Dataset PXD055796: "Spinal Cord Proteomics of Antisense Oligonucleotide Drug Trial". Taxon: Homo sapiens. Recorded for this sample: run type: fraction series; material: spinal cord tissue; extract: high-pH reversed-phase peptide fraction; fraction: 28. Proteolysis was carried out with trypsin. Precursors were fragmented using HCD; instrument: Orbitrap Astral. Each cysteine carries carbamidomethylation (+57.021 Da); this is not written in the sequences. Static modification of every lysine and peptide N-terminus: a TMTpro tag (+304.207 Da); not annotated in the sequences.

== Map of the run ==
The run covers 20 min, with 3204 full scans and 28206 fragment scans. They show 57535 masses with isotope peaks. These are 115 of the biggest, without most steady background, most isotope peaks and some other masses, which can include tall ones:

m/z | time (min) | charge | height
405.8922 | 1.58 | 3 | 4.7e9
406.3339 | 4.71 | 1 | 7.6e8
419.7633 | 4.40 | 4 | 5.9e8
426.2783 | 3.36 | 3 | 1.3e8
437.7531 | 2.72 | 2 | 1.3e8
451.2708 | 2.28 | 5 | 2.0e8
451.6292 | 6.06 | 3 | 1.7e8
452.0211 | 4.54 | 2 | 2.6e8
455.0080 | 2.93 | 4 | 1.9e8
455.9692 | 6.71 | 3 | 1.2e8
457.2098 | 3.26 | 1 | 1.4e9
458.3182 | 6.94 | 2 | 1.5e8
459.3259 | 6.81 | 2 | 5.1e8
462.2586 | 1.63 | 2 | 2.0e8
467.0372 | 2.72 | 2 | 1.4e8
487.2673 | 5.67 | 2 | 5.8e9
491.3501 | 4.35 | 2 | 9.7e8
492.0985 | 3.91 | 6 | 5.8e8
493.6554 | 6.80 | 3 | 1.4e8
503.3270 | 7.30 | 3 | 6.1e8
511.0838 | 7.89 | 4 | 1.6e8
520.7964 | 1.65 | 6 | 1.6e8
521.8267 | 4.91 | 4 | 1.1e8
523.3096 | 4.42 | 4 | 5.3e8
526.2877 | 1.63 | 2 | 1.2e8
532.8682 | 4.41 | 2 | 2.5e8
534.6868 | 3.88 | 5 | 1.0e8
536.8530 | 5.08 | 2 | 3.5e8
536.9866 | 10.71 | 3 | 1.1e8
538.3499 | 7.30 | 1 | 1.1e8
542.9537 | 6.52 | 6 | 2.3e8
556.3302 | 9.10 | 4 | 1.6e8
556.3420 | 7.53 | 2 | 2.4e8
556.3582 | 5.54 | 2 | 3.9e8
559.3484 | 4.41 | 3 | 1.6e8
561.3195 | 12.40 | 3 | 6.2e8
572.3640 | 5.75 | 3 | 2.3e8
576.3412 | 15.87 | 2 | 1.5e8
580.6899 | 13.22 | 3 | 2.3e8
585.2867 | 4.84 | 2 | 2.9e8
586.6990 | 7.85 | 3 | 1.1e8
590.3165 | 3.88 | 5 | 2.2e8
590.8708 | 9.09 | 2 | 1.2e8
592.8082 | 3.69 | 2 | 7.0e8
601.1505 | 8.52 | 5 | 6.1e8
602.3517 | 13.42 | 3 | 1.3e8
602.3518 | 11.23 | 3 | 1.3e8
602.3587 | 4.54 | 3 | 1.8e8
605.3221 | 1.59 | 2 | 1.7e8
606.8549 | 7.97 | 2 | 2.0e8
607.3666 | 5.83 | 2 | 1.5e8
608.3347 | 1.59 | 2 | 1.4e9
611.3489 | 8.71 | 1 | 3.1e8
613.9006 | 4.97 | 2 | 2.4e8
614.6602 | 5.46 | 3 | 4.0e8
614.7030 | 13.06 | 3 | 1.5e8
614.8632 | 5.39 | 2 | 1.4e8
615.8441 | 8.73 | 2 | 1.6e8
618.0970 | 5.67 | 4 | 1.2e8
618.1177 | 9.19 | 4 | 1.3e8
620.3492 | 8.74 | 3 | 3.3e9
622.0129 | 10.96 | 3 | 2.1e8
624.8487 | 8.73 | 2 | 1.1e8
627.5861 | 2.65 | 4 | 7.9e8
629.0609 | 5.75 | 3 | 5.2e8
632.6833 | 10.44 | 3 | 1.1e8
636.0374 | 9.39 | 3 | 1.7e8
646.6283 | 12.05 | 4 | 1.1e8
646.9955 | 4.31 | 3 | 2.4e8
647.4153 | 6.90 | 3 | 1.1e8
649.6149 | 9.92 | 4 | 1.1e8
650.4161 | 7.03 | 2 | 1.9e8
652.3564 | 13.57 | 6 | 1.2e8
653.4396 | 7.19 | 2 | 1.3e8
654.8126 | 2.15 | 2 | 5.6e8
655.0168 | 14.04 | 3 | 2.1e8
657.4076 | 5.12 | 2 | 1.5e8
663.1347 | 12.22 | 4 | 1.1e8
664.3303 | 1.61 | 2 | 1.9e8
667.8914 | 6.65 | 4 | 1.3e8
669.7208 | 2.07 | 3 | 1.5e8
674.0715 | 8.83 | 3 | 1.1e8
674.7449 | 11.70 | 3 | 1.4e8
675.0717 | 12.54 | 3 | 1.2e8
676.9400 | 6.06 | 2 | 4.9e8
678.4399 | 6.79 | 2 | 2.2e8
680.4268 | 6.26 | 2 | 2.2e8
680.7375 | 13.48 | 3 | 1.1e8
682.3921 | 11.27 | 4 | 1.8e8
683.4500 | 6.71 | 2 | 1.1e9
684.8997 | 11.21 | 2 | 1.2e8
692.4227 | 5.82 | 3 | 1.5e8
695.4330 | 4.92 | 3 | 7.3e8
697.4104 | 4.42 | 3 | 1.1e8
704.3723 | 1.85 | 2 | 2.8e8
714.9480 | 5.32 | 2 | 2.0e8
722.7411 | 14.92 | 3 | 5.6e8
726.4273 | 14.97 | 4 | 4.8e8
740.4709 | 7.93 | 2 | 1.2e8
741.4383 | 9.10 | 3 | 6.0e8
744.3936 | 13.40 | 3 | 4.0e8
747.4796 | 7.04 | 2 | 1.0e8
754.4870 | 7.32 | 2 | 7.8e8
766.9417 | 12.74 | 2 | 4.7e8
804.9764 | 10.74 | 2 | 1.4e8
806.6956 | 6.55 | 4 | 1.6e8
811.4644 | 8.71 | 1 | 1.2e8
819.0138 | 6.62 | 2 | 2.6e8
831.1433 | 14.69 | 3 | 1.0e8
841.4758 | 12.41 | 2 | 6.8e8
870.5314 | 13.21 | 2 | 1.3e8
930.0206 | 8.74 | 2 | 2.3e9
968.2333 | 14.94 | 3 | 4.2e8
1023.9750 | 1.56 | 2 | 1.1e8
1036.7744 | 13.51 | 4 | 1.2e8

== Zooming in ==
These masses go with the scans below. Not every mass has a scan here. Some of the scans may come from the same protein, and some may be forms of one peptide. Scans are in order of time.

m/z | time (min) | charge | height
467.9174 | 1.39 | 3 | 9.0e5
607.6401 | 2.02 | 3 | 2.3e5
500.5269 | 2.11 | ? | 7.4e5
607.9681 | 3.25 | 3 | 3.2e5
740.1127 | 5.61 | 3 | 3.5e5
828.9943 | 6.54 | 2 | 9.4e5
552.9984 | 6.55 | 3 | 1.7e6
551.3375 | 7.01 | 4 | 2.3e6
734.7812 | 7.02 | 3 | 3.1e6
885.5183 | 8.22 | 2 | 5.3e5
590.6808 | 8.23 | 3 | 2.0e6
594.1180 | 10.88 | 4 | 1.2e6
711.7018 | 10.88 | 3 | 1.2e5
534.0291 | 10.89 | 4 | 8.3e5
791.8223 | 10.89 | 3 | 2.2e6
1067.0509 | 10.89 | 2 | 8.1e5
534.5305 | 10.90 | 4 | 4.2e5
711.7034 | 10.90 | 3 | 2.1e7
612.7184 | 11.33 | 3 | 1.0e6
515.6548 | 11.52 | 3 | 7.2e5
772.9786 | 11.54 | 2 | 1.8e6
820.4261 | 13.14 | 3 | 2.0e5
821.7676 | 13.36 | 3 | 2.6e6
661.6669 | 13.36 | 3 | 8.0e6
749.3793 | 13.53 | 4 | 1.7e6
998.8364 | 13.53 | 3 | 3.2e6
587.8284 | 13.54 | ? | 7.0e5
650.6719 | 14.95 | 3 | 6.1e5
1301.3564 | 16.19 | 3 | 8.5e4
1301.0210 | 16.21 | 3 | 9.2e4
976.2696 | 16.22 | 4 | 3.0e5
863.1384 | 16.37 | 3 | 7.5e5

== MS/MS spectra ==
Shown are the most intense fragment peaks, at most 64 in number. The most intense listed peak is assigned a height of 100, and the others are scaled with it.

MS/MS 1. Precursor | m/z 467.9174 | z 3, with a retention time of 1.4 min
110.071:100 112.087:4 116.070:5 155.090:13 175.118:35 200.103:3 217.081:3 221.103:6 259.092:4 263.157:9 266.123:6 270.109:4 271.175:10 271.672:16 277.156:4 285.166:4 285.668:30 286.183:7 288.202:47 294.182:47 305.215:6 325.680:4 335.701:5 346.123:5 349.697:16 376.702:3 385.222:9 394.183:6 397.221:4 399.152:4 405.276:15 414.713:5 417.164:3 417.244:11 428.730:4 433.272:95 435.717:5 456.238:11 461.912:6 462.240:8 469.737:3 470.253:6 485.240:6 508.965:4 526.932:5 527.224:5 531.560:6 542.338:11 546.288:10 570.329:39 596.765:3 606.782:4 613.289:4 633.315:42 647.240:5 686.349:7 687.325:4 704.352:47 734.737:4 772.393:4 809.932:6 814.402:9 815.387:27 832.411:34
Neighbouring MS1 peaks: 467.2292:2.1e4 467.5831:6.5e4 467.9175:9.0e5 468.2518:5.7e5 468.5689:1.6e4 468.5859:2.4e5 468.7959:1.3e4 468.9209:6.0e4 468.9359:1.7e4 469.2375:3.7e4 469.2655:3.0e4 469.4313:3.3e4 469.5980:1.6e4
Ion assignments: 110.071 is Imm-H, 112.087 is Imm-R-NH3, 175.118 is y1, 200.103 is internal QA, 217.081 is internal SE, 259.092 is internal EE, 266.123 is internal HQ, 271.175 is y2-NH3, 277.156 is b2-NH3²⁺, 285.668 is b2²⁺, 288.202 is y2, 305.215 is tag ion, 346.123 is internal SEE, 349.697 is b3²⁺, 376.702 is b4-NH3²⁺, 385.222 is b4²⁺, 405.276 is a1, 417.244 is y3, 428.730 is b5²⁺, 433.272 is b1, 461.912 is p-H2O³⁺, 462.240 is p-NH3³⁺, 485.240 is y8²⁺, 542.338 is a2, 546.288 is y4, 570.329 is b2, 633.315 is y5, 686.349 is y6-H2O, 687.325 is y6-NH3, 704.352 is y6, 814.402 is y7-H2O, 815.387 is y7-NH3, 832.411 is y7
Peptide: QHQASEEIR
Probability: 99%
Protein: Spectrin beta chain, erythrocytic (SPTB, P11277)

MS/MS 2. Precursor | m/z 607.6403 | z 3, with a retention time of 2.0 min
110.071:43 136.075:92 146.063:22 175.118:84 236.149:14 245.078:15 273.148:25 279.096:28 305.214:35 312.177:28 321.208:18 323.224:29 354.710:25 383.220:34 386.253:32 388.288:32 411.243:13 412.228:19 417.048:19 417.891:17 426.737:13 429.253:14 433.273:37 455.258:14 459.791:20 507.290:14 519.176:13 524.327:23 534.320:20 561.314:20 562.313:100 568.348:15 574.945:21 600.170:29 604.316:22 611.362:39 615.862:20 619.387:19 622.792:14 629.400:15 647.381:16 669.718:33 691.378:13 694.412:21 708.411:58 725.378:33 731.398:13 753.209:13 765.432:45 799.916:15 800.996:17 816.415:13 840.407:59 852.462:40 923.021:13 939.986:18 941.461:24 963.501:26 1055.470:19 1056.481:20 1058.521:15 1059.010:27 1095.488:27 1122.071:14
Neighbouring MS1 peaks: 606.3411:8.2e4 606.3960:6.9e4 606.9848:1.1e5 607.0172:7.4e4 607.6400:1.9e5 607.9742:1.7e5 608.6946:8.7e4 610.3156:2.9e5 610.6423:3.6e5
Ion assignments: 110.071 is Imm-H, 136.075 is Imm-Y, 175.118 is y1, 245.078 is internal DE, 279.096 is internal YD, 305.214 is tag ion, 312.177 is y2, 354.710 is y6²⁺, 383.220 is y7²⁺, 411.243 is y3, 426.737 is y8²⁺, 433.273 is b1, 524.327 is y4, 534.320 is a2, 562.313 is b2, 611.362 is y5, 691.378 is y6-NH3, 708.411 is y6, 725.378 is b3, 765.432 is y7, 840.407 is b4, 852.462 is y8, 963.501 is y9-H2O, 1056.481 is b6, 1095.488 is b7-H2O
Peptide: QEYDESGPSIVHR
Probability: 99%
Protein: Actin, cytoplasmic 2 (ACTG1, P63261) (or a close relative)

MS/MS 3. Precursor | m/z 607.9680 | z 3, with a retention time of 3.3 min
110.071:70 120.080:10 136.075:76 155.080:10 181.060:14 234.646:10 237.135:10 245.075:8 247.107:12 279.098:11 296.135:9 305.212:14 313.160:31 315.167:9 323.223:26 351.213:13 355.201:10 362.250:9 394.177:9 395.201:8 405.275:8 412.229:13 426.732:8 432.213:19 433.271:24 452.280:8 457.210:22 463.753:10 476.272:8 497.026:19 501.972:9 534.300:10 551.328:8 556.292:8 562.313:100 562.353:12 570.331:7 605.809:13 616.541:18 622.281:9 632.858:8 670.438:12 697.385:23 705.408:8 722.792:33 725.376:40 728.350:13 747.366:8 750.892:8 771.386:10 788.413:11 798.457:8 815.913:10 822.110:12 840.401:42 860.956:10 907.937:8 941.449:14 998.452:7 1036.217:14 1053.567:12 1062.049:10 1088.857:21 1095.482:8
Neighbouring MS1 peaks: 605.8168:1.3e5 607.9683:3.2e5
Compared with scan 2, the neutral mass is about 0.98 Da heavier. The peaks in common include scan 2's b1, b2, b3 and b4. Moved by the same mass, divided by the ion's charge: that scan's y2 to 313.160, y3 to 412.229, y6²⁺ to 355.201.
Ion assignments: 110.071 is Imm-H, 136.075 is Imm-Y, 155.080 is internal GP, 237.135 is internal VH, 245.075 is internal DE, 279.098 is internal YD, 296.135 is y2-NH3, 305.212 is tag ion, 313.160 is y2, 355.201 is y6²⁺, 395.201 is y3-NH3, 405.275 is a1, 412.229 is y3, 433.271 is b1, 534.300 is internal PSIVH, 562.313 is b2, 622.281 is y11-NH3²⁺, 697.385 is a3, 725.376 is b3, 840.401 is b4, 1095.482 is b7-H2O
Peptide: QEYDESGPSIVHR[+0.9840]
Probability: 90%
Protein: Actin, cytoplasmic 2 (ACTG1, P63261) (or a close relative)

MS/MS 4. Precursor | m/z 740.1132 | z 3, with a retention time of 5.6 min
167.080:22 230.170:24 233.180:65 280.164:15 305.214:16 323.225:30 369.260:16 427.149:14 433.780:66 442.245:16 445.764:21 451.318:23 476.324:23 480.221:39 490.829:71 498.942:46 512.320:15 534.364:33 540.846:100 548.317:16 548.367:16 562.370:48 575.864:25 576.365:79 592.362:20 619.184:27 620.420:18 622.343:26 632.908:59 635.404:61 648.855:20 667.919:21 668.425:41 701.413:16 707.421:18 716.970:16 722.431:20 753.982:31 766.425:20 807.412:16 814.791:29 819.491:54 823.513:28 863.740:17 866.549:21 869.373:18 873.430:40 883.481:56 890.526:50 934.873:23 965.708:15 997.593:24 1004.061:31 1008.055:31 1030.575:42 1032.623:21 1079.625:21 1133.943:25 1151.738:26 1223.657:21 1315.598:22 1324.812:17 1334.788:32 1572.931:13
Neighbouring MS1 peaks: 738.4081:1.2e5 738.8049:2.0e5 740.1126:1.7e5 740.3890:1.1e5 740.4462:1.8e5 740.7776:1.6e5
Ion assignments: 305.214 is tag ion, 369.260 is b1²⁺, 433.780 is b2²⁺, 442.245 is y5²⁺, 451.318 is y1, 540.846 is b4²⁺, 576.365 is b5²⁺, 632.908 is b6²⁺, 635.404 is y3-CH4SO, 668.425 is b7²⁺, 722.431 is y4-CH4SO, 819.491 is y5-CH4SO, 866.549 is b2, 883.481 is y5, 890.526 is y6-CH4SO
Peptide: KEITALAPSTM[+15.9949]K
Probability: 95%
Competing matches: KEITALAP[+15.9949]STMK 5%
Protein: Actin, cytoplasmic 2 (ACTG1, P63261) (or a close relative)

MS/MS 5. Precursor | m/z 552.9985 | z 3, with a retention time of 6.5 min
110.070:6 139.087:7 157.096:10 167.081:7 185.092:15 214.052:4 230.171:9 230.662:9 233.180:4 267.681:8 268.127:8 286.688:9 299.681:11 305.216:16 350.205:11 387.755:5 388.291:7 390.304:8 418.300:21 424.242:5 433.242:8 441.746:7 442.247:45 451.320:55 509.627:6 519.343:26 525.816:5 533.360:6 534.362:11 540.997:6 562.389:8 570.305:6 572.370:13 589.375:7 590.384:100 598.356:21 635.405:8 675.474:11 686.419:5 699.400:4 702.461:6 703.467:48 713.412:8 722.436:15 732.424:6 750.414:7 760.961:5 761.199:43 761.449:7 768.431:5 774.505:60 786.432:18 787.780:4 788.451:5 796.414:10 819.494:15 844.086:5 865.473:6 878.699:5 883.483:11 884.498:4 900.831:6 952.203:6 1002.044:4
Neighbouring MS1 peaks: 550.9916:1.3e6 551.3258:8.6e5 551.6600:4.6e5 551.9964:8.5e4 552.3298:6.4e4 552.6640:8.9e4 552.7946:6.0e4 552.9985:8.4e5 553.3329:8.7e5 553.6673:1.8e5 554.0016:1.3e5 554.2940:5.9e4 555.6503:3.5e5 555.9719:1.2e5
Against scan 4, the neutral mass is about 561.34 Da lighter. Recurring here: scan 4's y1, y5 and y5²⁺.
Ion assignments: 157.096 is internal PS-CO, 167.081 is internal PS-H2O, 185.092 is internal PS, 267.681 is y2-CH4SO²⁺, 299.681 is y2²⁺, 305.216 is tag ion, 350.205 is y3²⁺, 390.304 is a1, 418.300 is b1, 433.242 is y5-H2O²⁺, 442.247 is y5²⁺, 451.320 is y1, 519.343 is b2, 562.389 is a3, 572.370 is b3-H2O, 590.384 is b3, 598.356 is y2, 635.405 is y3-CH4SO, 675.474 is a4, 699.400 is y3, 703.467 is b4, 722.436 is y4-CH4SO, 768.431 is y4-H2O, 774.505 is b5, 786.432 is y4, 819.494 is y5-CH4SO, 865.473 is y5-H2O, 883.483 is y5
Peptide: ITALAPSTM[+15.9949]K
Probability: 99%
Protein: Actin, cytoplasmic 2 (ACTG1, P63261) (or a close relative)

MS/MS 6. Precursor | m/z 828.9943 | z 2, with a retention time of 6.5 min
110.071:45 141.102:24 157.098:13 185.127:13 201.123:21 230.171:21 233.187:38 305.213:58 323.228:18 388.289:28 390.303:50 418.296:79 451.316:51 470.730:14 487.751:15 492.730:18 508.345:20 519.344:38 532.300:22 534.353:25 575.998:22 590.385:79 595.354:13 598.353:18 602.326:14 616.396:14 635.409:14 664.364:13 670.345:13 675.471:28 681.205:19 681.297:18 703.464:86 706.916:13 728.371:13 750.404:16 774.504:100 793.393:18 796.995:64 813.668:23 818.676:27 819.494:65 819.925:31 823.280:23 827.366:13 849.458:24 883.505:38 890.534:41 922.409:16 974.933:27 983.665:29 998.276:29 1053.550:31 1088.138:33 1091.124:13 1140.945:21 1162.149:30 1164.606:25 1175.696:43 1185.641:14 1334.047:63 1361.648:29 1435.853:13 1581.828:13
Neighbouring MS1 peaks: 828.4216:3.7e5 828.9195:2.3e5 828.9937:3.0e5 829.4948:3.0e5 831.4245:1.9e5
Same neutral mass as scan 5, at another charge and at about the same time. Shared peaks include scan 5's b1, b2, b3, b4, b5, y1 and y2.
Ion assignments: 305.213 is tag ion, 390.303 is a1, 418.296 is b1, 451.316 is y1, 519.344 is b2, 534.353 is y2-CH4SO, 590.385 is b3, 598.353 is y2, 675.471 is a4, 703.464 is b4, 774.504 is b5, 796.995 is p-CH4SO²⁺, 1175.696 is y9-CH4SO
Peptide: ITALAPSTM[+15.9949]K
Probability: 99%
Protein: Actin, cytoplasmic 2 (ACTG1, P63261) (or a close relative)

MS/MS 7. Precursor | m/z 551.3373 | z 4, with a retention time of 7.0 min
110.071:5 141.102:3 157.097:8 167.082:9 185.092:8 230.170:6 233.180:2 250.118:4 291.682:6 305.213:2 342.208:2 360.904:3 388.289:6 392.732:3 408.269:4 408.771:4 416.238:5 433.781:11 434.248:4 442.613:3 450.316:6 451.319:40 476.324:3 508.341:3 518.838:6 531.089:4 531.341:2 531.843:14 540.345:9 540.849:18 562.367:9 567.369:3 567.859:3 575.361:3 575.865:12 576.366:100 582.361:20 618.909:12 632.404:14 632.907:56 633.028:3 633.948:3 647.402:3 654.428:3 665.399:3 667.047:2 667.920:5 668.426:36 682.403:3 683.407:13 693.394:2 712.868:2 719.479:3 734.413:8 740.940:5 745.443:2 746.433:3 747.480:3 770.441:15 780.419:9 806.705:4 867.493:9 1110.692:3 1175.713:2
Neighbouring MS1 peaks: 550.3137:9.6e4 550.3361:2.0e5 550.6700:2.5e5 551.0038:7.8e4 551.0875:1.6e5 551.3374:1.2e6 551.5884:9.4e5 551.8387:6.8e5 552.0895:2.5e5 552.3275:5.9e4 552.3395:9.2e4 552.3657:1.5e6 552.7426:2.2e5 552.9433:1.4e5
Against scan 4, this peptide measures about 16.00 Da lighter. The peaks in common include scan 4's b2²⁺, b4²⁺, b5²⁺, b6²⁺, b7²⁺ and y1. Moved by the same mass, divided by the ion's charge: scan 4's y5 to 867.493, y5²⁺ to 434.248.
Ion assignments: 157.097 is internal PS-CO, 167.082 is internal PS-H2O, 185.092 is internal PS, 291.682 is y2²⁺, 305.213 is tag ion, 342.208 is y3²⁺, 433.781 is b2²⁺, 434.248 is y5²⁺, 451.319 is y1, 531.843 is b4-H2O²⁺, 540.849 is b4²⁺, 567.369 is b5-H2O²⁺, 567.859 is b5-NH3²⁺, 576.366 is b5²⁺, 582.361 is y2, 632.907 is b6²⁺, 665.399 is y3-H2O, 668.426 is b7²⁺, 683.407 is y3, 770.441 is y4, 867.493 is y5
Peptide: KEITALAPSTMK
Probability: 99%
Protein: Actin, cytoplasmic 2 (ACTG1, P63261) (or a close relative)

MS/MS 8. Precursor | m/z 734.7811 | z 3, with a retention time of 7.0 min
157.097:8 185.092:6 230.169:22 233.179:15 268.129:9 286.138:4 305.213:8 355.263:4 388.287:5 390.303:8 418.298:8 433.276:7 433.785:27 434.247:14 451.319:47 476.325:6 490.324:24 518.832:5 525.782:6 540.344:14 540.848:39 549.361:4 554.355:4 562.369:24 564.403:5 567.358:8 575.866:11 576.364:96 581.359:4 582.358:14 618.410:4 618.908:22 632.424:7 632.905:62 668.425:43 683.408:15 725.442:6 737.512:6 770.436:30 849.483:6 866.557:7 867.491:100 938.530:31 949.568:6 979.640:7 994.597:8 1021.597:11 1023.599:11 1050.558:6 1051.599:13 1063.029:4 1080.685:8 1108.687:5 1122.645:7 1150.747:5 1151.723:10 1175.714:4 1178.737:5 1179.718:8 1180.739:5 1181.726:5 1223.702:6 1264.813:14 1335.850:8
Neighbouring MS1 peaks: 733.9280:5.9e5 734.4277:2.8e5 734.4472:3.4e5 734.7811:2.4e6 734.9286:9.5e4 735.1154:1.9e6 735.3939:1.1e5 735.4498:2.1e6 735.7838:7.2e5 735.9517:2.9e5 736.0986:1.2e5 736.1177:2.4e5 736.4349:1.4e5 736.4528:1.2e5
The same neutral mass as scan 7, in a different charge state and at about the same time. The peaks in common include scan 7's b6²⁺, b7²⁺, y1, y2, y3, y4, y5 and y5²⁺.
Ion assignments: 157.097 is internal PS-CO, 185.092 is internal PS, 268.129 is internal PST-H2O, 286.138 is internal PST, 305.213 is tag ion, 433.785 is b2²⁺, 434.247 is y5²⁺, 451.319 is y1, 490.324 is b3²⁺, 540.848 is b4²⁺, 567.358 is b5-H2O²⁺, 576.364 is b5²⁺, 582.358 is y2, 632.905 is b6²⁺, 668.425 is b7²⁺, 683.408 is y3, 737.512 is b1, 770.436 is y4, 849.483 is y5-H2O, 866.557 is b2, 867.491 is y5, 938.530 is y6, 979.640 is b3, 1051.599 is y7, 1080.685 is b4, 1122.645 is y8, 1151.723 is b5, 1223.702 is y9, 1264.813 is b6, 1335.850 is b7
Peptide: KEITALAPSTMK
Probability: 99%
Protein: Actin, cytoplasmic 2 (ACTG1, P63261) (or a close relative)

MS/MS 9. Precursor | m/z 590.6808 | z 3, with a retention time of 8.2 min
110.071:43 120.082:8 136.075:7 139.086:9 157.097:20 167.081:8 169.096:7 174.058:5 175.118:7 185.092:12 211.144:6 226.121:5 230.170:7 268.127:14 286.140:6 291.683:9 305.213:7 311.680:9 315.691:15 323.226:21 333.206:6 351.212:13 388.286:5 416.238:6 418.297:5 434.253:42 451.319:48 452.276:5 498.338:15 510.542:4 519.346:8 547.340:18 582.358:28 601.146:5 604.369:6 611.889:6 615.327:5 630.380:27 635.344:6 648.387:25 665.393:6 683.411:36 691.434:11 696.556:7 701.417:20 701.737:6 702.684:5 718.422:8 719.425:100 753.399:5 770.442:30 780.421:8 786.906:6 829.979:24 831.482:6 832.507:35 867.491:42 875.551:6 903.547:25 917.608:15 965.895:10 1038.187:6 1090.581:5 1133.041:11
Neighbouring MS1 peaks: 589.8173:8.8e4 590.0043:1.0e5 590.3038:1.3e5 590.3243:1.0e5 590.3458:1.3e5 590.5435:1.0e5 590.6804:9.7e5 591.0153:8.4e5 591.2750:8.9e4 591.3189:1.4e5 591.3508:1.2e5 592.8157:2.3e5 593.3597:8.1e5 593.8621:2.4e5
Compared with scan 7, this peptide measures about 432.30 Da lighter. Shared peaks include that scan's y1, y2, y2²⁺, y3, y4 and y5.
Ion assignments: 157.097 is internal PS-CO, 167.081 is internal PS-H2O, 169.096 is internal AP, 185.092 is internal PS, 268.127 is internal PST-H2O, 286.140 is internal PST, 291.683 is y2²⁺, 305.213 is tag ion, 333.206 is y3-H2O²⁺, 434.253 is b1, 451.319 is y1, 519.346 is a2, 547.340 is b2, 582.358 is y2, 630.380 is b3-H2O, 648.387 is b3, 665.393 is y3-H2O, 683.411 is y3, 691.434 is a4, 701.417 is b4-H2O, 719.425 is b4, 770.442 is y4, 832.507 is b5, 867.491 is y5, 875.551 is a6, 903.547 is b6
Peptide: EITALAPSTMK
Probability: 99%
Protein: Actin, cytoplasmic 2 (ACTG1, P63261) (or a close relative)

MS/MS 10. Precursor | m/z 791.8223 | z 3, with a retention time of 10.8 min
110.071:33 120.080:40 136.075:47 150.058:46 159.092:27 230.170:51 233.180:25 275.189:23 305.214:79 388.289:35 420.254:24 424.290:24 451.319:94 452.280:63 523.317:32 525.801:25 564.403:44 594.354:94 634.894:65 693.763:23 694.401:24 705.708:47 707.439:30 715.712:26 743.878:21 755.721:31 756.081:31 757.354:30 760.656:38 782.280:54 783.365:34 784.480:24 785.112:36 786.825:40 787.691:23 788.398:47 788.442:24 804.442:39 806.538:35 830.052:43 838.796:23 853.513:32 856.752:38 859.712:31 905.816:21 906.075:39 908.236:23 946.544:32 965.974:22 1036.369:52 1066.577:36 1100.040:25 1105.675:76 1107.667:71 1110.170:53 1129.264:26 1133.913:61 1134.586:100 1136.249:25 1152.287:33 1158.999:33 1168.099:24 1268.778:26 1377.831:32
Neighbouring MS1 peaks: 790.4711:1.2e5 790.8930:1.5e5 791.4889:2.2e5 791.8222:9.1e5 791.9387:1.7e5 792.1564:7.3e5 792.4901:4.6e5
Ion assignments: 120.080 is Imm-F, 305.214 is tag ion, 424.290 is a1, 451.319 is y1, 452.280 is b1, 523.317 is b2, 564.403 is y2, 594.354 is b3, 634.894 is b6²⁺, 707.439 is b4, 784.480 is b9²⁺, 806.538 is y4, 1105.675 is y7, 1268.778 is b6
Peptide: FAALEKPTTLELK
Probability: 99%
Protein: Spectrin beta chain, erythrocytic (SPTB, P11277)

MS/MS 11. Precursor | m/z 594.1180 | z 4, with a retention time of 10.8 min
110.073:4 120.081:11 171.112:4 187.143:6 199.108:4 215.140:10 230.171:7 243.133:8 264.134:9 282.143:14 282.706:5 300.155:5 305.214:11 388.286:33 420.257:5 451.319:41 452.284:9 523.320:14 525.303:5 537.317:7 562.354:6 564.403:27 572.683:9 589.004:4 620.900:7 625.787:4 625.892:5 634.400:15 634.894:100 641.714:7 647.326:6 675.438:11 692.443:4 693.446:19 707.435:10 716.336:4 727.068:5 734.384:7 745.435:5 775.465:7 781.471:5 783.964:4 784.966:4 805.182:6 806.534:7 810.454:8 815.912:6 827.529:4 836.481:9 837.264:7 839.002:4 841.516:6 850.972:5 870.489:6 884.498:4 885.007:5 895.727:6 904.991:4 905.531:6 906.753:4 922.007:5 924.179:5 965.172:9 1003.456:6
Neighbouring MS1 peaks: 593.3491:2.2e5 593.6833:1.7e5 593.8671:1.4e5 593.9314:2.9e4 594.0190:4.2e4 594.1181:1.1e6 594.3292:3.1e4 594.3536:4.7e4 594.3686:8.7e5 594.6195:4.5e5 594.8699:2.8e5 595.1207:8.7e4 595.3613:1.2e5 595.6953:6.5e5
Same neutral mass as scan 10, at another charge and at about the same time. Shared peaks include that scan's b1, b2, b4, b6²⁺, y1, y2 and y4.
Ion assignments: 120.081 is Imm-F, 171.112 is internal PT-CO, 187.143 is internal TL-CO, 199.108 is internal PT, 215.140 is internal TL, 243.133 is internal LE, 282.143 is internal PTT-H2O, 282.706 is y2²⁺, 300.155 is internal PTT, 305.214 is tag ion, 451.319 is y1, 452.284 is b1, 523.320 is b2, 562.354 is internal EK, 564.403 is y2, 625.892 is b6-H2O²⁺, 634.894 is b6²⁺, 675.438 is y3-H2O, 693.446 is y3, 707.435 is b4, 775.465 is b9-H2O²⁺, 806.534 is y4, 836.481 is b5, 905.531 is b11²⁺
Peptide: FAALEKPTTLELK
Probability: 99%
Protein: Spectrin beta chain, erythrocytic (SPTB, P11277)

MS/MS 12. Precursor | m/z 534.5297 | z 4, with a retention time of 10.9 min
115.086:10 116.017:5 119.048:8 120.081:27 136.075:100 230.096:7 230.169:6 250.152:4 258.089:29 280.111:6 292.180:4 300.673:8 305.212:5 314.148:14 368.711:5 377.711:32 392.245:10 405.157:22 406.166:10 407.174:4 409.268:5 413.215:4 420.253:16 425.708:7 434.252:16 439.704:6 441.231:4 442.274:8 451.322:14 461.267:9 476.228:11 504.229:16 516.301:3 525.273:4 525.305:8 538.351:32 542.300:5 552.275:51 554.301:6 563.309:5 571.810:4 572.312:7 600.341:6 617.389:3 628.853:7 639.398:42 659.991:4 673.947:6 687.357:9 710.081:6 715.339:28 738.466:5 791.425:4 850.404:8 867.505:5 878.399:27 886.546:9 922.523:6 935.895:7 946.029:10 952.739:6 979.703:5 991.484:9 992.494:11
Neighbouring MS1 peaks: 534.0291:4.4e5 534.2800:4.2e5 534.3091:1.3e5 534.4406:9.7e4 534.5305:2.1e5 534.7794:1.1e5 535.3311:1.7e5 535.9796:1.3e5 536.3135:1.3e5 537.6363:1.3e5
Ion assignments: 120.081 is Imm-F, 136.075 is Imm-Y, 230.096 is internal PC-CO, 258.089 is internal PC, 305.212 is tag ion, 392.245 is b1, 405.157 is internal PCF, 407.174 is internal CFV, 451.322 is y1, 504.229 is internal PCFV, 538.351 is y2, 552.275 is b2, 571.810 is y7²⁺, 572.312 is y7²⁺ 13C, 639.398 is y3, 715.339 is b3, 738.466 is y4, 850.404 is a4, 878.399 is b4, 991.484 is b5, 992.494 is b5 13C
Peptide: SCYYLPCFVTSK as its M+2 isotope
Probability: 99%
Protein: Metalloproteinase inhibitor 3 (TIMP3, P35625)

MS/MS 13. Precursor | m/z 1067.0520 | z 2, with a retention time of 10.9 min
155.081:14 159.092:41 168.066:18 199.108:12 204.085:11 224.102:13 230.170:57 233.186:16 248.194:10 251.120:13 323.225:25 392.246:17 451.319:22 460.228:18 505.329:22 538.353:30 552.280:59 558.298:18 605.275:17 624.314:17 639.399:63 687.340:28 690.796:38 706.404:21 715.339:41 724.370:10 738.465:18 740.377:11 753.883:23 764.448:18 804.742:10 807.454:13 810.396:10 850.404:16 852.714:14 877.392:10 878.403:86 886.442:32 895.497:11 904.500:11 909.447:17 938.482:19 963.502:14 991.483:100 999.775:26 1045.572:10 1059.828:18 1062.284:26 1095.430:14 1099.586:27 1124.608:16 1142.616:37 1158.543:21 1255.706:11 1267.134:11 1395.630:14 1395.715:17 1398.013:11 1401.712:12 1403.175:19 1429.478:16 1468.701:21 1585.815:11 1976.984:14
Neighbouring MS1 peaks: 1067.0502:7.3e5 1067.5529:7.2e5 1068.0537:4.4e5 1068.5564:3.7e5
Ion assignments: 392.246 is b1, 451.319 is y1, 538.353 is y2, 552.280 is b2, 605.275 is internal PCFVT, 639.399 is y3, 687.340 is a3, 715.339 is b3, 738.465 is y4, 850.404 is a4, 878.403 is b4, 991.483 is b5, 1045.572 is y6, 1124.608 is y7-H2O, 1142.616 is y7, 1255.706 is y8, 1395.630 is b8
Peptide: SCYYLPCFVTSK
Probability: 99%
Protein: Metalloproteinase inhibitor 3 (TIMP3, P35625)

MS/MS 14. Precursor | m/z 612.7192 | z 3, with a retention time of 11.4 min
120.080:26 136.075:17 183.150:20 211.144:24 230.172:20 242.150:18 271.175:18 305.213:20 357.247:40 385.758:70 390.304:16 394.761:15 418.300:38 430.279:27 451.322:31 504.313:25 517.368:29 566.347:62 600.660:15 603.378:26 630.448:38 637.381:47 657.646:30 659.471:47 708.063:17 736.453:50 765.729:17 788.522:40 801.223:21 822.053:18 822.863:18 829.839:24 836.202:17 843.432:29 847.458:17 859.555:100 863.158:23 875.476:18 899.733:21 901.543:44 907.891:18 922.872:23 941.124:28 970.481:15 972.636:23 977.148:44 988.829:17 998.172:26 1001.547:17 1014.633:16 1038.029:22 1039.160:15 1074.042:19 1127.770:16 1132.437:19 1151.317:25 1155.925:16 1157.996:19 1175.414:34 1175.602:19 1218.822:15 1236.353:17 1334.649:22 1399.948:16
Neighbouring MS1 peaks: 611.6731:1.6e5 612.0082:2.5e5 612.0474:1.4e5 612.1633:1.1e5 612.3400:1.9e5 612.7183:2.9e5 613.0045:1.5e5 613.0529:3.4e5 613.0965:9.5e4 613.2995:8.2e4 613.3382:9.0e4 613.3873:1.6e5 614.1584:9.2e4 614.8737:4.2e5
Ion assignments: 242.150 is internal GAI, 305.213 is tag ion, 390.304 is a1, 418.300 is b1, 451.322 is y1, 517.368 is b2, 566.347 is y2, 630.448 is b3, 637.381 is y3, 736.453 is y4, 788.522 is b5, 859.555 is b6, 972.636 is b7
Peptide: LVLTGAIQVADK
Probability: 99%
Protein: Myotubularin (MTM1, Q13496)

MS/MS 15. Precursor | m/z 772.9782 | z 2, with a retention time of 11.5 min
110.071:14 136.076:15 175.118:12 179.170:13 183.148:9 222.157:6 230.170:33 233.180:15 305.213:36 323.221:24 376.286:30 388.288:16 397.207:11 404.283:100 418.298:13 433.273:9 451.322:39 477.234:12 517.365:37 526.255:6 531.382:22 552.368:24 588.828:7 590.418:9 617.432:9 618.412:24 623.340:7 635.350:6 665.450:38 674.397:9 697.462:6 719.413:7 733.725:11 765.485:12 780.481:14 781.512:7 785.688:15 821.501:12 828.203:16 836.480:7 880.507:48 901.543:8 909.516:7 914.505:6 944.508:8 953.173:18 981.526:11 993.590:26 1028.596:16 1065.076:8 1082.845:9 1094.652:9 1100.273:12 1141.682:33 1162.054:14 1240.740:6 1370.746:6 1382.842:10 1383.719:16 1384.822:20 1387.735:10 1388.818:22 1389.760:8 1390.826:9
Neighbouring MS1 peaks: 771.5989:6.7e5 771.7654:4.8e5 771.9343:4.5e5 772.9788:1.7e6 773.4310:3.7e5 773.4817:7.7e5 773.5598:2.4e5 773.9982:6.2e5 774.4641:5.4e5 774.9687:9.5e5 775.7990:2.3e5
Ion assignments: 305.213 is tag ion, 376.286 is a1, 404.283 is b1, 451.322 is y1, 477.234 is internal LTFD, 517.365 is b2, 552.368 is y2, 590.418 is a3, 618.412 is b3, 665.450 is y3, 765.485 is b4, 780.481 is y4, 880.507 is b5, 993.590 is b6, 1028.596 is y6, 1094.652 is b7, 1141.682 is y7
Peptide: VLTFDLTK
Probability: 99%
Protein: Structural maintenance of chromosomes protein 1A (SMC1A, Q14683)

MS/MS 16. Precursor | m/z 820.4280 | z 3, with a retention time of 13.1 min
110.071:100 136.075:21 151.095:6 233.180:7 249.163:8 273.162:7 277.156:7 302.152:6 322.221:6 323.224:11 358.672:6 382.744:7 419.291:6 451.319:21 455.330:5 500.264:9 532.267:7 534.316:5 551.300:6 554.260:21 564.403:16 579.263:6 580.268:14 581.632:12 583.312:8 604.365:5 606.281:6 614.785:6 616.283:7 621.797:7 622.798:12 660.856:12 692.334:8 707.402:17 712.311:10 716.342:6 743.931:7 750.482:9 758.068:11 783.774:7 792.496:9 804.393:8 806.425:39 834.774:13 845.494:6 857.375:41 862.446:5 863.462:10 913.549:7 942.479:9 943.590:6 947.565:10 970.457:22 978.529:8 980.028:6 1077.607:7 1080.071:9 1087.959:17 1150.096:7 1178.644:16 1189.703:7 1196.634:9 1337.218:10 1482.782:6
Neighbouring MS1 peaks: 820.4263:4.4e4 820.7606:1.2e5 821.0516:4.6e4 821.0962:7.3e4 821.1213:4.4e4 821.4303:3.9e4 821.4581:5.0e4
Ion assignments: 110.071 is Imm-H, 136.075 is Imm-Y, 451.319 is y1, 554.260 is b6²⁺, 564.403 is y2, 580.268 is b2, 692.334 is b8²⁺, 750.482 is y3, 857.375 is b4, 913.549 is y4, 970.457 is b5, 1189.703 is y6
Peptide: CDYNIHYLYYWLK
Probability: 99%
Protein: Leucine-rich repeat-containing protein 17 (LRRC17, Q8N6Y2)

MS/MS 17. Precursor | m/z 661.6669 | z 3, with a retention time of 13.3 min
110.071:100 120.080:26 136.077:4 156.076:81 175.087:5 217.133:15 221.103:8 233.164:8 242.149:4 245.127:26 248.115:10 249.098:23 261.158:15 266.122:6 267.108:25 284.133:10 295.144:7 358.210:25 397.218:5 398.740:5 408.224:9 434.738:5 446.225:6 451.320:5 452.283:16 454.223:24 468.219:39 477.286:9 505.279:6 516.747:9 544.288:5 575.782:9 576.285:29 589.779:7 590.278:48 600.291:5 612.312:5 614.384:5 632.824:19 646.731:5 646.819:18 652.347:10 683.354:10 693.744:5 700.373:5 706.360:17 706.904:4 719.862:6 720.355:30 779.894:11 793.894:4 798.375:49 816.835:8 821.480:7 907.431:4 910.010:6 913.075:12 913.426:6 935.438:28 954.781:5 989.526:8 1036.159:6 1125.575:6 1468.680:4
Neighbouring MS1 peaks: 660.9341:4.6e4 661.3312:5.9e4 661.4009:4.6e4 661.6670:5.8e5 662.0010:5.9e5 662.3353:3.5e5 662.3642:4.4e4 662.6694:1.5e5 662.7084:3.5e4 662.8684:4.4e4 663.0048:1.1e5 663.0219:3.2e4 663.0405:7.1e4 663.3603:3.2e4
Ion assignments: 110.071 is Imm-H, 120.080 is Imm-F, 156.076 is y1, 217.133 is internal PF-CO, 233.164 is internal FL-CO, 242.149 is internal IQ, 245.127 is internal PF, 261.158 is internal FL, 266.122 is y2-H2O, 267.108 is y2-NH3, 284.133 is y2, 295.144 is internal FF, 358.210 is internal PFL, 397.218 is y3, 408.224 is internal FLF, 452.283 is b1, 468.219 is b5²⁺, 505.279 is internal PFLF, 516.747 is b6²⁺, 544.288 is y4, 590.278 is b7²⁺, 612.312 is b2, 646.819 is b8²⁺, 652.347 is internal PFLFF, 683.354 is b3, 720.355 is b9²⁺, 793.894 is b10²⁺, 798.375 is b4, 935.438 is b5
Peptide: FCADHPFLFFIQH
Probability: 99%
Protein: Serpin B6 (SERPINB6, P35237)

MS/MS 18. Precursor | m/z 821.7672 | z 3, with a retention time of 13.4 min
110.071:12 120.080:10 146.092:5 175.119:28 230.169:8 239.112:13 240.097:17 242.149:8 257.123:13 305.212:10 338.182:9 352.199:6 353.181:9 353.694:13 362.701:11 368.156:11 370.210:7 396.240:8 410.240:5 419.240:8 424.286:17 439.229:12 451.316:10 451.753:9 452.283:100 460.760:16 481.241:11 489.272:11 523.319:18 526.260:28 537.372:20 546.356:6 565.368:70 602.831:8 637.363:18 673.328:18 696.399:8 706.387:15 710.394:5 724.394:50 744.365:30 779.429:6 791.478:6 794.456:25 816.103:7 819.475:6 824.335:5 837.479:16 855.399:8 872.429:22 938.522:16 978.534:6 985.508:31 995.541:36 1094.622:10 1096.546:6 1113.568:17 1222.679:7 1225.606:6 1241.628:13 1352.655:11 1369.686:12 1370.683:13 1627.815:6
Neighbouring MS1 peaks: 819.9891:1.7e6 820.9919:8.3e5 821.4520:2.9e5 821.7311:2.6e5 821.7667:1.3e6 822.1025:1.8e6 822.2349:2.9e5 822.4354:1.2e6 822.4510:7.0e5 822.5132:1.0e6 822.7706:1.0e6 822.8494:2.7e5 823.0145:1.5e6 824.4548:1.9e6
Ion assignments: 120.080 is Imm-F, 175.119 is y1, 242.149 is internal QL, 257.123 is internal QQ, 305.212 is tag ion, 338.182 is y2, 370.210 is internal QQL, 424.286 is a1, 439.229 is y3, 452.283 is b1, 523.319 is b2, 526.260 is y4, 637.363 is b3, 673.328 is y5, 696.399 is a4, 706.387 is b4-H2O, 724.394 is b4, 744.365 is y6, 819.475 is b5-H2O, 837.479 is b5, 855.399 is y7-NH3, 872.429 is y7, 938.522 is b6, 985.508 is y8, 995.541 is b7, 1094.622 is b8, 1096.546 is y9-NH3, 1113.568 is y9, 1222.679 is b9, 1241.628 is y10, 1352.655 is y11-NH3, 1369.686 is y11, 1370.683 is y11 13C
Peptide: FANSLTGVQQQLQAFSTYR
Probability: 99%
Protein: Spectrin beta chain, erythrocytic (SPTB, P11277)

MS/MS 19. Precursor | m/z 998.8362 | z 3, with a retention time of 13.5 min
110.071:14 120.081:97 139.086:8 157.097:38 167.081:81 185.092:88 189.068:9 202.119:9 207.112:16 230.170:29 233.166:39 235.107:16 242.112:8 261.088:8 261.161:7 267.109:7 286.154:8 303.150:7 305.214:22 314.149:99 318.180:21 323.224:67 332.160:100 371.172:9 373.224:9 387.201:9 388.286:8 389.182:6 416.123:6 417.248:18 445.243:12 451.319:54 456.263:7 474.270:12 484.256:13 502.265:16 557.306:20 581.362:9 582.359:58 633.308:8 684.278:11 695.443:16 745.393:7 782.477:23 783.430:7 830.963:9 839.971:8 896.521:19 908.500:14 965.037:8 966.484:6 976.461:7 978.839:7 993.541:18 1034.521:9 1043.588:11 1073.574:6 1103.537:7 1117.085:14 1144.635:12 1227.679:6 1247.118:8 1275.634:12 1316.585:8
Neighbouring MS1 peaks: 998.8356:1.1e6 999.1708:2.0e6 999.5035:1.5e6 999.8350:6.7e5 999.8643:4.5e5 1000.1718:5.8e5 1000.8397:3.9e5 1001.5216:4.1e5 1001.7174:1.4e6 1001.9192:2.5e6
Ion assignments: 110.071 is Imm-H, 120.081 is Imm-F, 305.214 is tag ion, 318.180 is internal FLG, 451.319 is y1, 582.359 is y2, 695.443 is y3, 782.477 is y4, 896.521 is y5, 976.461 is b15²⁺, 1043.588 is y6, 1144.635 is y7, 1227.679 is y8-H2O
Peptide: PSFLGMESCGIHETTFNSIMK
Probability: 90%
Protein: Actin, cytoplasmic 2 (ACTG1, P63261) (or a close relative)

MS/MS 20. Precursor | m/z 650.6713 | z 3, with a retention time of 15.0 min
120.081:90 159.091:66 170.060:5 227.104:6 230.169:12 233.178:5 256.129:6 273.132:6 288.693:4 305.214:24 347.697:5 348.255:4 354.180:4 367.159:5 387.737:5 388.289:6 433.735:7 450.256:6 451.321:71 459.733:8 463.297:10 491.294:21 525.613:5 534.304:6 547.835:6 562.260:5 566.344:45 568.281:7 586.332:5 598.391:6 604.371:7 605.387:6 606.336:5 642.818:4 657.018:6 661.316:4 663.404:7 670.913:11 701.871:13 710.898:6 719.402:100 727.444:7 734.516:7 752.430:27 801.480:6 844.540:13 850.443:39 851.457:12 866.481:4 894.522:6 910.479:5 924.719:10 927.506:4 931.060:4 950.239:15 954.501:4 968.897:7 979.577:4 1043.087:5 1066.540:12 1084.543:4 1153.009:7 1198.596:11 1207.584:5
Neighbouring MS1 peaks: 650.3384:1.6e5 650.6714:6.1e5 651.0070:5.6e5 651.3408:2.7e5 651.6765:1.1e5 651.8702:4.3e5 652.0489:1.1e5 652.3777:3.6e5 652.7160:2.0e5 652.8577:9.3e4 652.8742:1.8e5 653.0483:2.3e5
Ion assignments: 120.081 is Imm-F, 159.091 is Imm-W, 305.214 is tag ion, 433.735 is y4²⁺, 451.321 is y1, 463.297 is a1, 491.294 is b1, 566.344 is y2, 604.371 is b2, 719.402 is b3, 752.430 is y3, 850.443 is b4, 866.481 is y4, 1066.540 is b6-H2O, 1084.543 is b6, 1198.596 is b7
Peptide: WLDMFSNWDK
Probability: 99%
Protein: TBC1 domain family member 10B (TBC1D10B, Q4KMP7)

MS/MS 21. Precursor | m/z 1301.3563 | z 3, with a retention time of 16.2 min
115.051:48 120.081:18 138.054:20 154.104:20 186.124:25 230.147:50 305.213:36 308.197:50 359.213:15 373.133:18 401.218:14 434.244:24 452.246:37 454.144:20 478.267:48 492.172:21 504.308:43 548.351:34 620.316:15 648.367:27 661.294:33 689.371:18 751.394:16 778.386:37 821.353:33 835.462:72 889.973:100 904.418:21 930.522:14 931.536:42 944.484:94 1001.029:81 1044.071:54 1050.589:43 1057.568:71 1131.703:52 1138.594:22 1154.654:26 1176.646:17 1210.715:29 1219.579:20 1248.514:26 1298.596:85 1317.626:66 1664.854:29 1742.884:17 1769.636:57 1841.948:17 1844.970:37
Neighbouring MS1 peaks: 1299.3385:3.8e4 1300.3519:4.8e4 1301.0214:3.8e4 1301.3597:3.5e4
Ion assignments: 120.081 is Imm-F, 305.213 is tag ion, 308.197 is internal LPP, 620.316 is b3, 778.386 is b5, 821.353 is y6, 944.484 is b11²⁺, 1001.029 is b12²⁺, 1057.568 is b13²⁺, 1219.579 is y10, 1298.596 is y11-H2O, 1742.884 is b10-NH3
Peptide: AEDASKFELCQLLPLFLPPTTVPPECYR as its M+2 isotope
Probability: 90%
Protein: Neurochondrin (NCDN, Q9UBB6)

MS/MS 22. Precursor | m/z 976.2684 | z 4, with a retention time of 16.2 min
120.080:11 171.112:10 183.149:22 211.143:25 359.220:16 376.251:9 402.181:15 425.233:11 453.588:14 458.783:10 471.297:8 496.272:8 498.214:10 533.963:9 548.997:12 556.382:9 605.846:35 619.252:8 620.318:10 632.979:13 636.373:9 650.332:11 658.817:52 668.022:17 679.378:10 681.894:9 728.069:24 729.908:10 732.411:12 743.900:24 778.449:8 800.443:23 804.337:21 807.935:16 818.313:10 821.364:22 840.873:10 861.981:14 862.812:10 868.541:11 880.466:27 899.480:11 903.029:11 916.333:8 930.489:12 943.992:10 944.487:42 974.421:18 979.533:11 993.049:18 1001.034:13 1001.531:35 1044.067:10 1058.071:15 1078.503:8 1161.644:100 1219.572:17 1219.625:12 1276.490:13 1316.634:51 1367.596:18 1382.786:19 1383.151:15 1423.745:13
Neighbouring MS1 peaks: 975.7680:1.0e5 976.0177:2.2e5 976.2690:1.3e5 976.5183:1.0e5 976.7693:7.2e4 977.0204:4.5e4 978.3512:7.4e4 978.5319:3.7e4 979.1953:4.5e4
Ion assignments: 120.080 is Imm-F, 376.251 is b1, 402.181 is y6-H2O²⁺, 471.297 is internal LPLF, 496.272 is internal PPTTV, 498.214 is y3, 605.846 is b6²⁺, 620.318 is b3, 658.817 is y11²⁺, 679.378 is b7²⁺, 743.900 is b8²⁺, 800.443 is b9²⁺, 804.337 is y6-NH3, 821.364 is y6, 880.466 is b10²⁺, 944.487 is b11²⁺, 1001.034 is b12²⁺, 1001.531 is b12²⁺ 13C, 1219.572 is y10, 1316.634 is y11
Peptide: AEDASKFELCQLLPLFLPPTTVPPECYR as its M+2 isotope
Probability: 90%
Protein: Neurochondrin (NCDN, Q9UBB6)

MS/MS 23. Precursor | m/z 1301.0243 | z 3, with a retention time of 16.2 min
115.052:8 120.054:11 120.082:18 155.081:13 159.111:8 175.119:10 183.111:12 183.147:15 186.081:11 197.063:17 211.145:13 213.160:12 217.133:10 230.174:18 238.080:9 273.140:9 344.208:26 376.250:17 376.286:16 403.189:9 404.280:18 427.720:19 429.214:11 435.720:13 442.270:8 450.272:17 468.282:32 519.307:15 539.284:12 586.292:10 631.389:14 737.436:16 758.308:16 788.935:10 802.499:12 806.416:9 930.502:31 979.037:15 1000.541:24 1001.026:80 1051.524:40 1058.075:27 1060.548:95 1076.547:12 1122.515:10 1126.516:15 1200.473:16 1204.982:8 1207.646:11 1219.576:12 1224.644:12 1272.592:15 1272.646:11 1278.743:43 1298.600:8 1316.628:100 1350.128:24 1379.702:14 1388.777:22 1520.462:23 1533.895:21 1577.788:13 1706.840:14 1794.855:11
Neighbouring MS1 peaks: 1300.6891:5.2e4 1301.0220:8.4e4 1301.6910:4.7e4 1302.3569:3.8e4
Ion assignments: 120.082 is Imm-F, 175.119 is y1, 376.250 is b1, 1001.026 is b12²⁺, 1122.515 is y9, 1219.576 is y10, 1316.628 is y11
Peptide: AEDASKFELCQLLPLFLPPTTVPPECYR as its M+1 isotope
Probability: 80%
Competing matches: another sequence or form 20%
Protein: Neurochondrin (NCDN, Q9UBB6), if the peptide is right

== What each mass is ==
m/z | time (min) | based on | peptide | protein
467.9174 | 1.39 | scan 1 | QHQASEEIR | SPTB
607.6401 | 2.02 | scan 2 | QEYDESGPSIVHR | ACTG1 (or a close relative)
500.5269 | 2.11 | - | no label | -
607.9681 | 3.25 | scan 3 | QEYDESGPSIVHR[+0.9840] | ACTG1 (or a close relative)
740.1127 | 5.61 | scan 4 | KEITALAPSTM[+15.9949]K (site uncertain) | ACTG1 (or a close relative)
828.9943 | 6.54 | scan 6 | ITALAPSTM[+15.9949]K | ACTG1 (or a close relative)
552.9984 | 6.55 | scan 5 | ITALAPSTM[+15.9949]K | ACTG1 (or a close relative)
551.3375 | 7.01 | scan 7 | KEITALAPSTMK | ACTG1 (or a close relative)
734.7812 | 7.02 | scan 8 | KEITALAPSTMK | ACTG1 (or a close relative)
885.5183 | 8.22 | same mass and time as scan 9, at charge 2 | EITALAPSTMK | ACTG1 (or a close relative)
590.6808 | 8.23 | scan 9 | EITALAPSTMK | ACTG1 (or a close relative)
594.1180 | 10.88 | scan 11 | FAALEKPTTLELK | SPTB
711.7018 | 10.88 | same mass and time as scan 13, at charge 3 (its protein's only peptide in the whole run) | SCYYLPCFVTSK | TIMP3 (rests on one peptide)
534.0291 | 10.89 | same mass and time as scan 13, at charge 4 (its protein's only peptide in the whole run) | SCYYLPCFVTSK | TIMP3 (rests on one peptide)
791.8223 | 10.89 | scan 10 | FAALEKPTTLELK | SPTB
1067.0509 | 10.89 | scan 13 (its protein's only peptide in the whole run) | SCYYLPCFVTSK | TIMP3 (rests on one peptide)
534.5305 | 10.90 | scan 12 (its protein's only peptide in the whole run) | SCYYLPCFVTSK as its M+2 isotope | TIMP3 (rests on one peptide)
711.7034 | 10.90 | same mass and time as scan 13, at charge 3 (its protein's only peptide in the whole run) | SCYYLPCFVTSK | TIMP3 (rests on one peptide)
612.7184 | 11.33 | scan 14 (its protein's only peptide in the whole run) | LVLTGAIQVADK | MTM1 (rests on one peptide)
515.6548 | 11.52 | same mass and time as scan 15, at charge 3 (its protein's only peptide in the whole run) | VLTFDLTK | SMC1A (rests on one peptide)
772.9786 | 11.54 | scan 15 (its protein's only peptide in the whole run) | VLTFDLTK | SMC1A (rests on one peptide)
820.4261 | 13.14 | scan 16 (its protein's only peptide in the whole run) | CDYNIHYLYYWLK | LRRC17 (rests on one peptide)
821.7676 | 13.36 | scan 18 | FANSLTGVQQQLQAFSTYR | SPTB
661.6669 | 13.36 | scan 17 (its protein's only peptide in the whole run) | FCADHPFLFFIQH | SERPINB6 (rests on one peptide)
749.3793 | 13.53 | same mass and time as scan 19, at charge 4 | PSFLGMESCGIHETTFNSIMK | ACTG1 (or a close relative)
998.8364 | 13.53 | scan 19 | PSFLGMESCGIHETTFNSIMK | ACTG1 (or a close relative)
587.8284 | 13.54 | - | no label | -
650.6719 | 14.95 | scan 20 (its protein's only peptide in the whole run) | WLDMFSNWDK | TBC1D10B (rests on one peptide)
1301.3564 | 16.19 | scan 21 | AEDASKFELCQLLPLFLPPTTVPPECYR as its M+2 isotope | NCDN
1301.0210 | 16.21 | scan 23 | AEDASKFELCQLLPLFLPPTTVPPECYR as its M+1 isotope (uncertain) | NCDN, if the peptide is right
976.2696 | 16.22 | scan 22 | AEDASKFELCQLLPLFLPPTTVPPECYR as its M+2 isotope | NCDN
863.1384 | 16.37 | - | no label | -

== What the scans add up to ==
- Scans 1, 10, 11 and 18: 3 peptides of Spectrin beta chain, erythrocytic (SPTB, P11277). These scans cover residues 330-348, 1973-1981 and 2065-2077 of its 2137 residues.
- Scans 2, 3, 4, 5, 6, 7, 8, 9 and 19: 5 peptides of Actin, cytoplasmic 2 (ACTG1, P63261). These scans cover residues 264-284, 315-326 and 360-372 of its 375 residues. Each could also come from a close relative.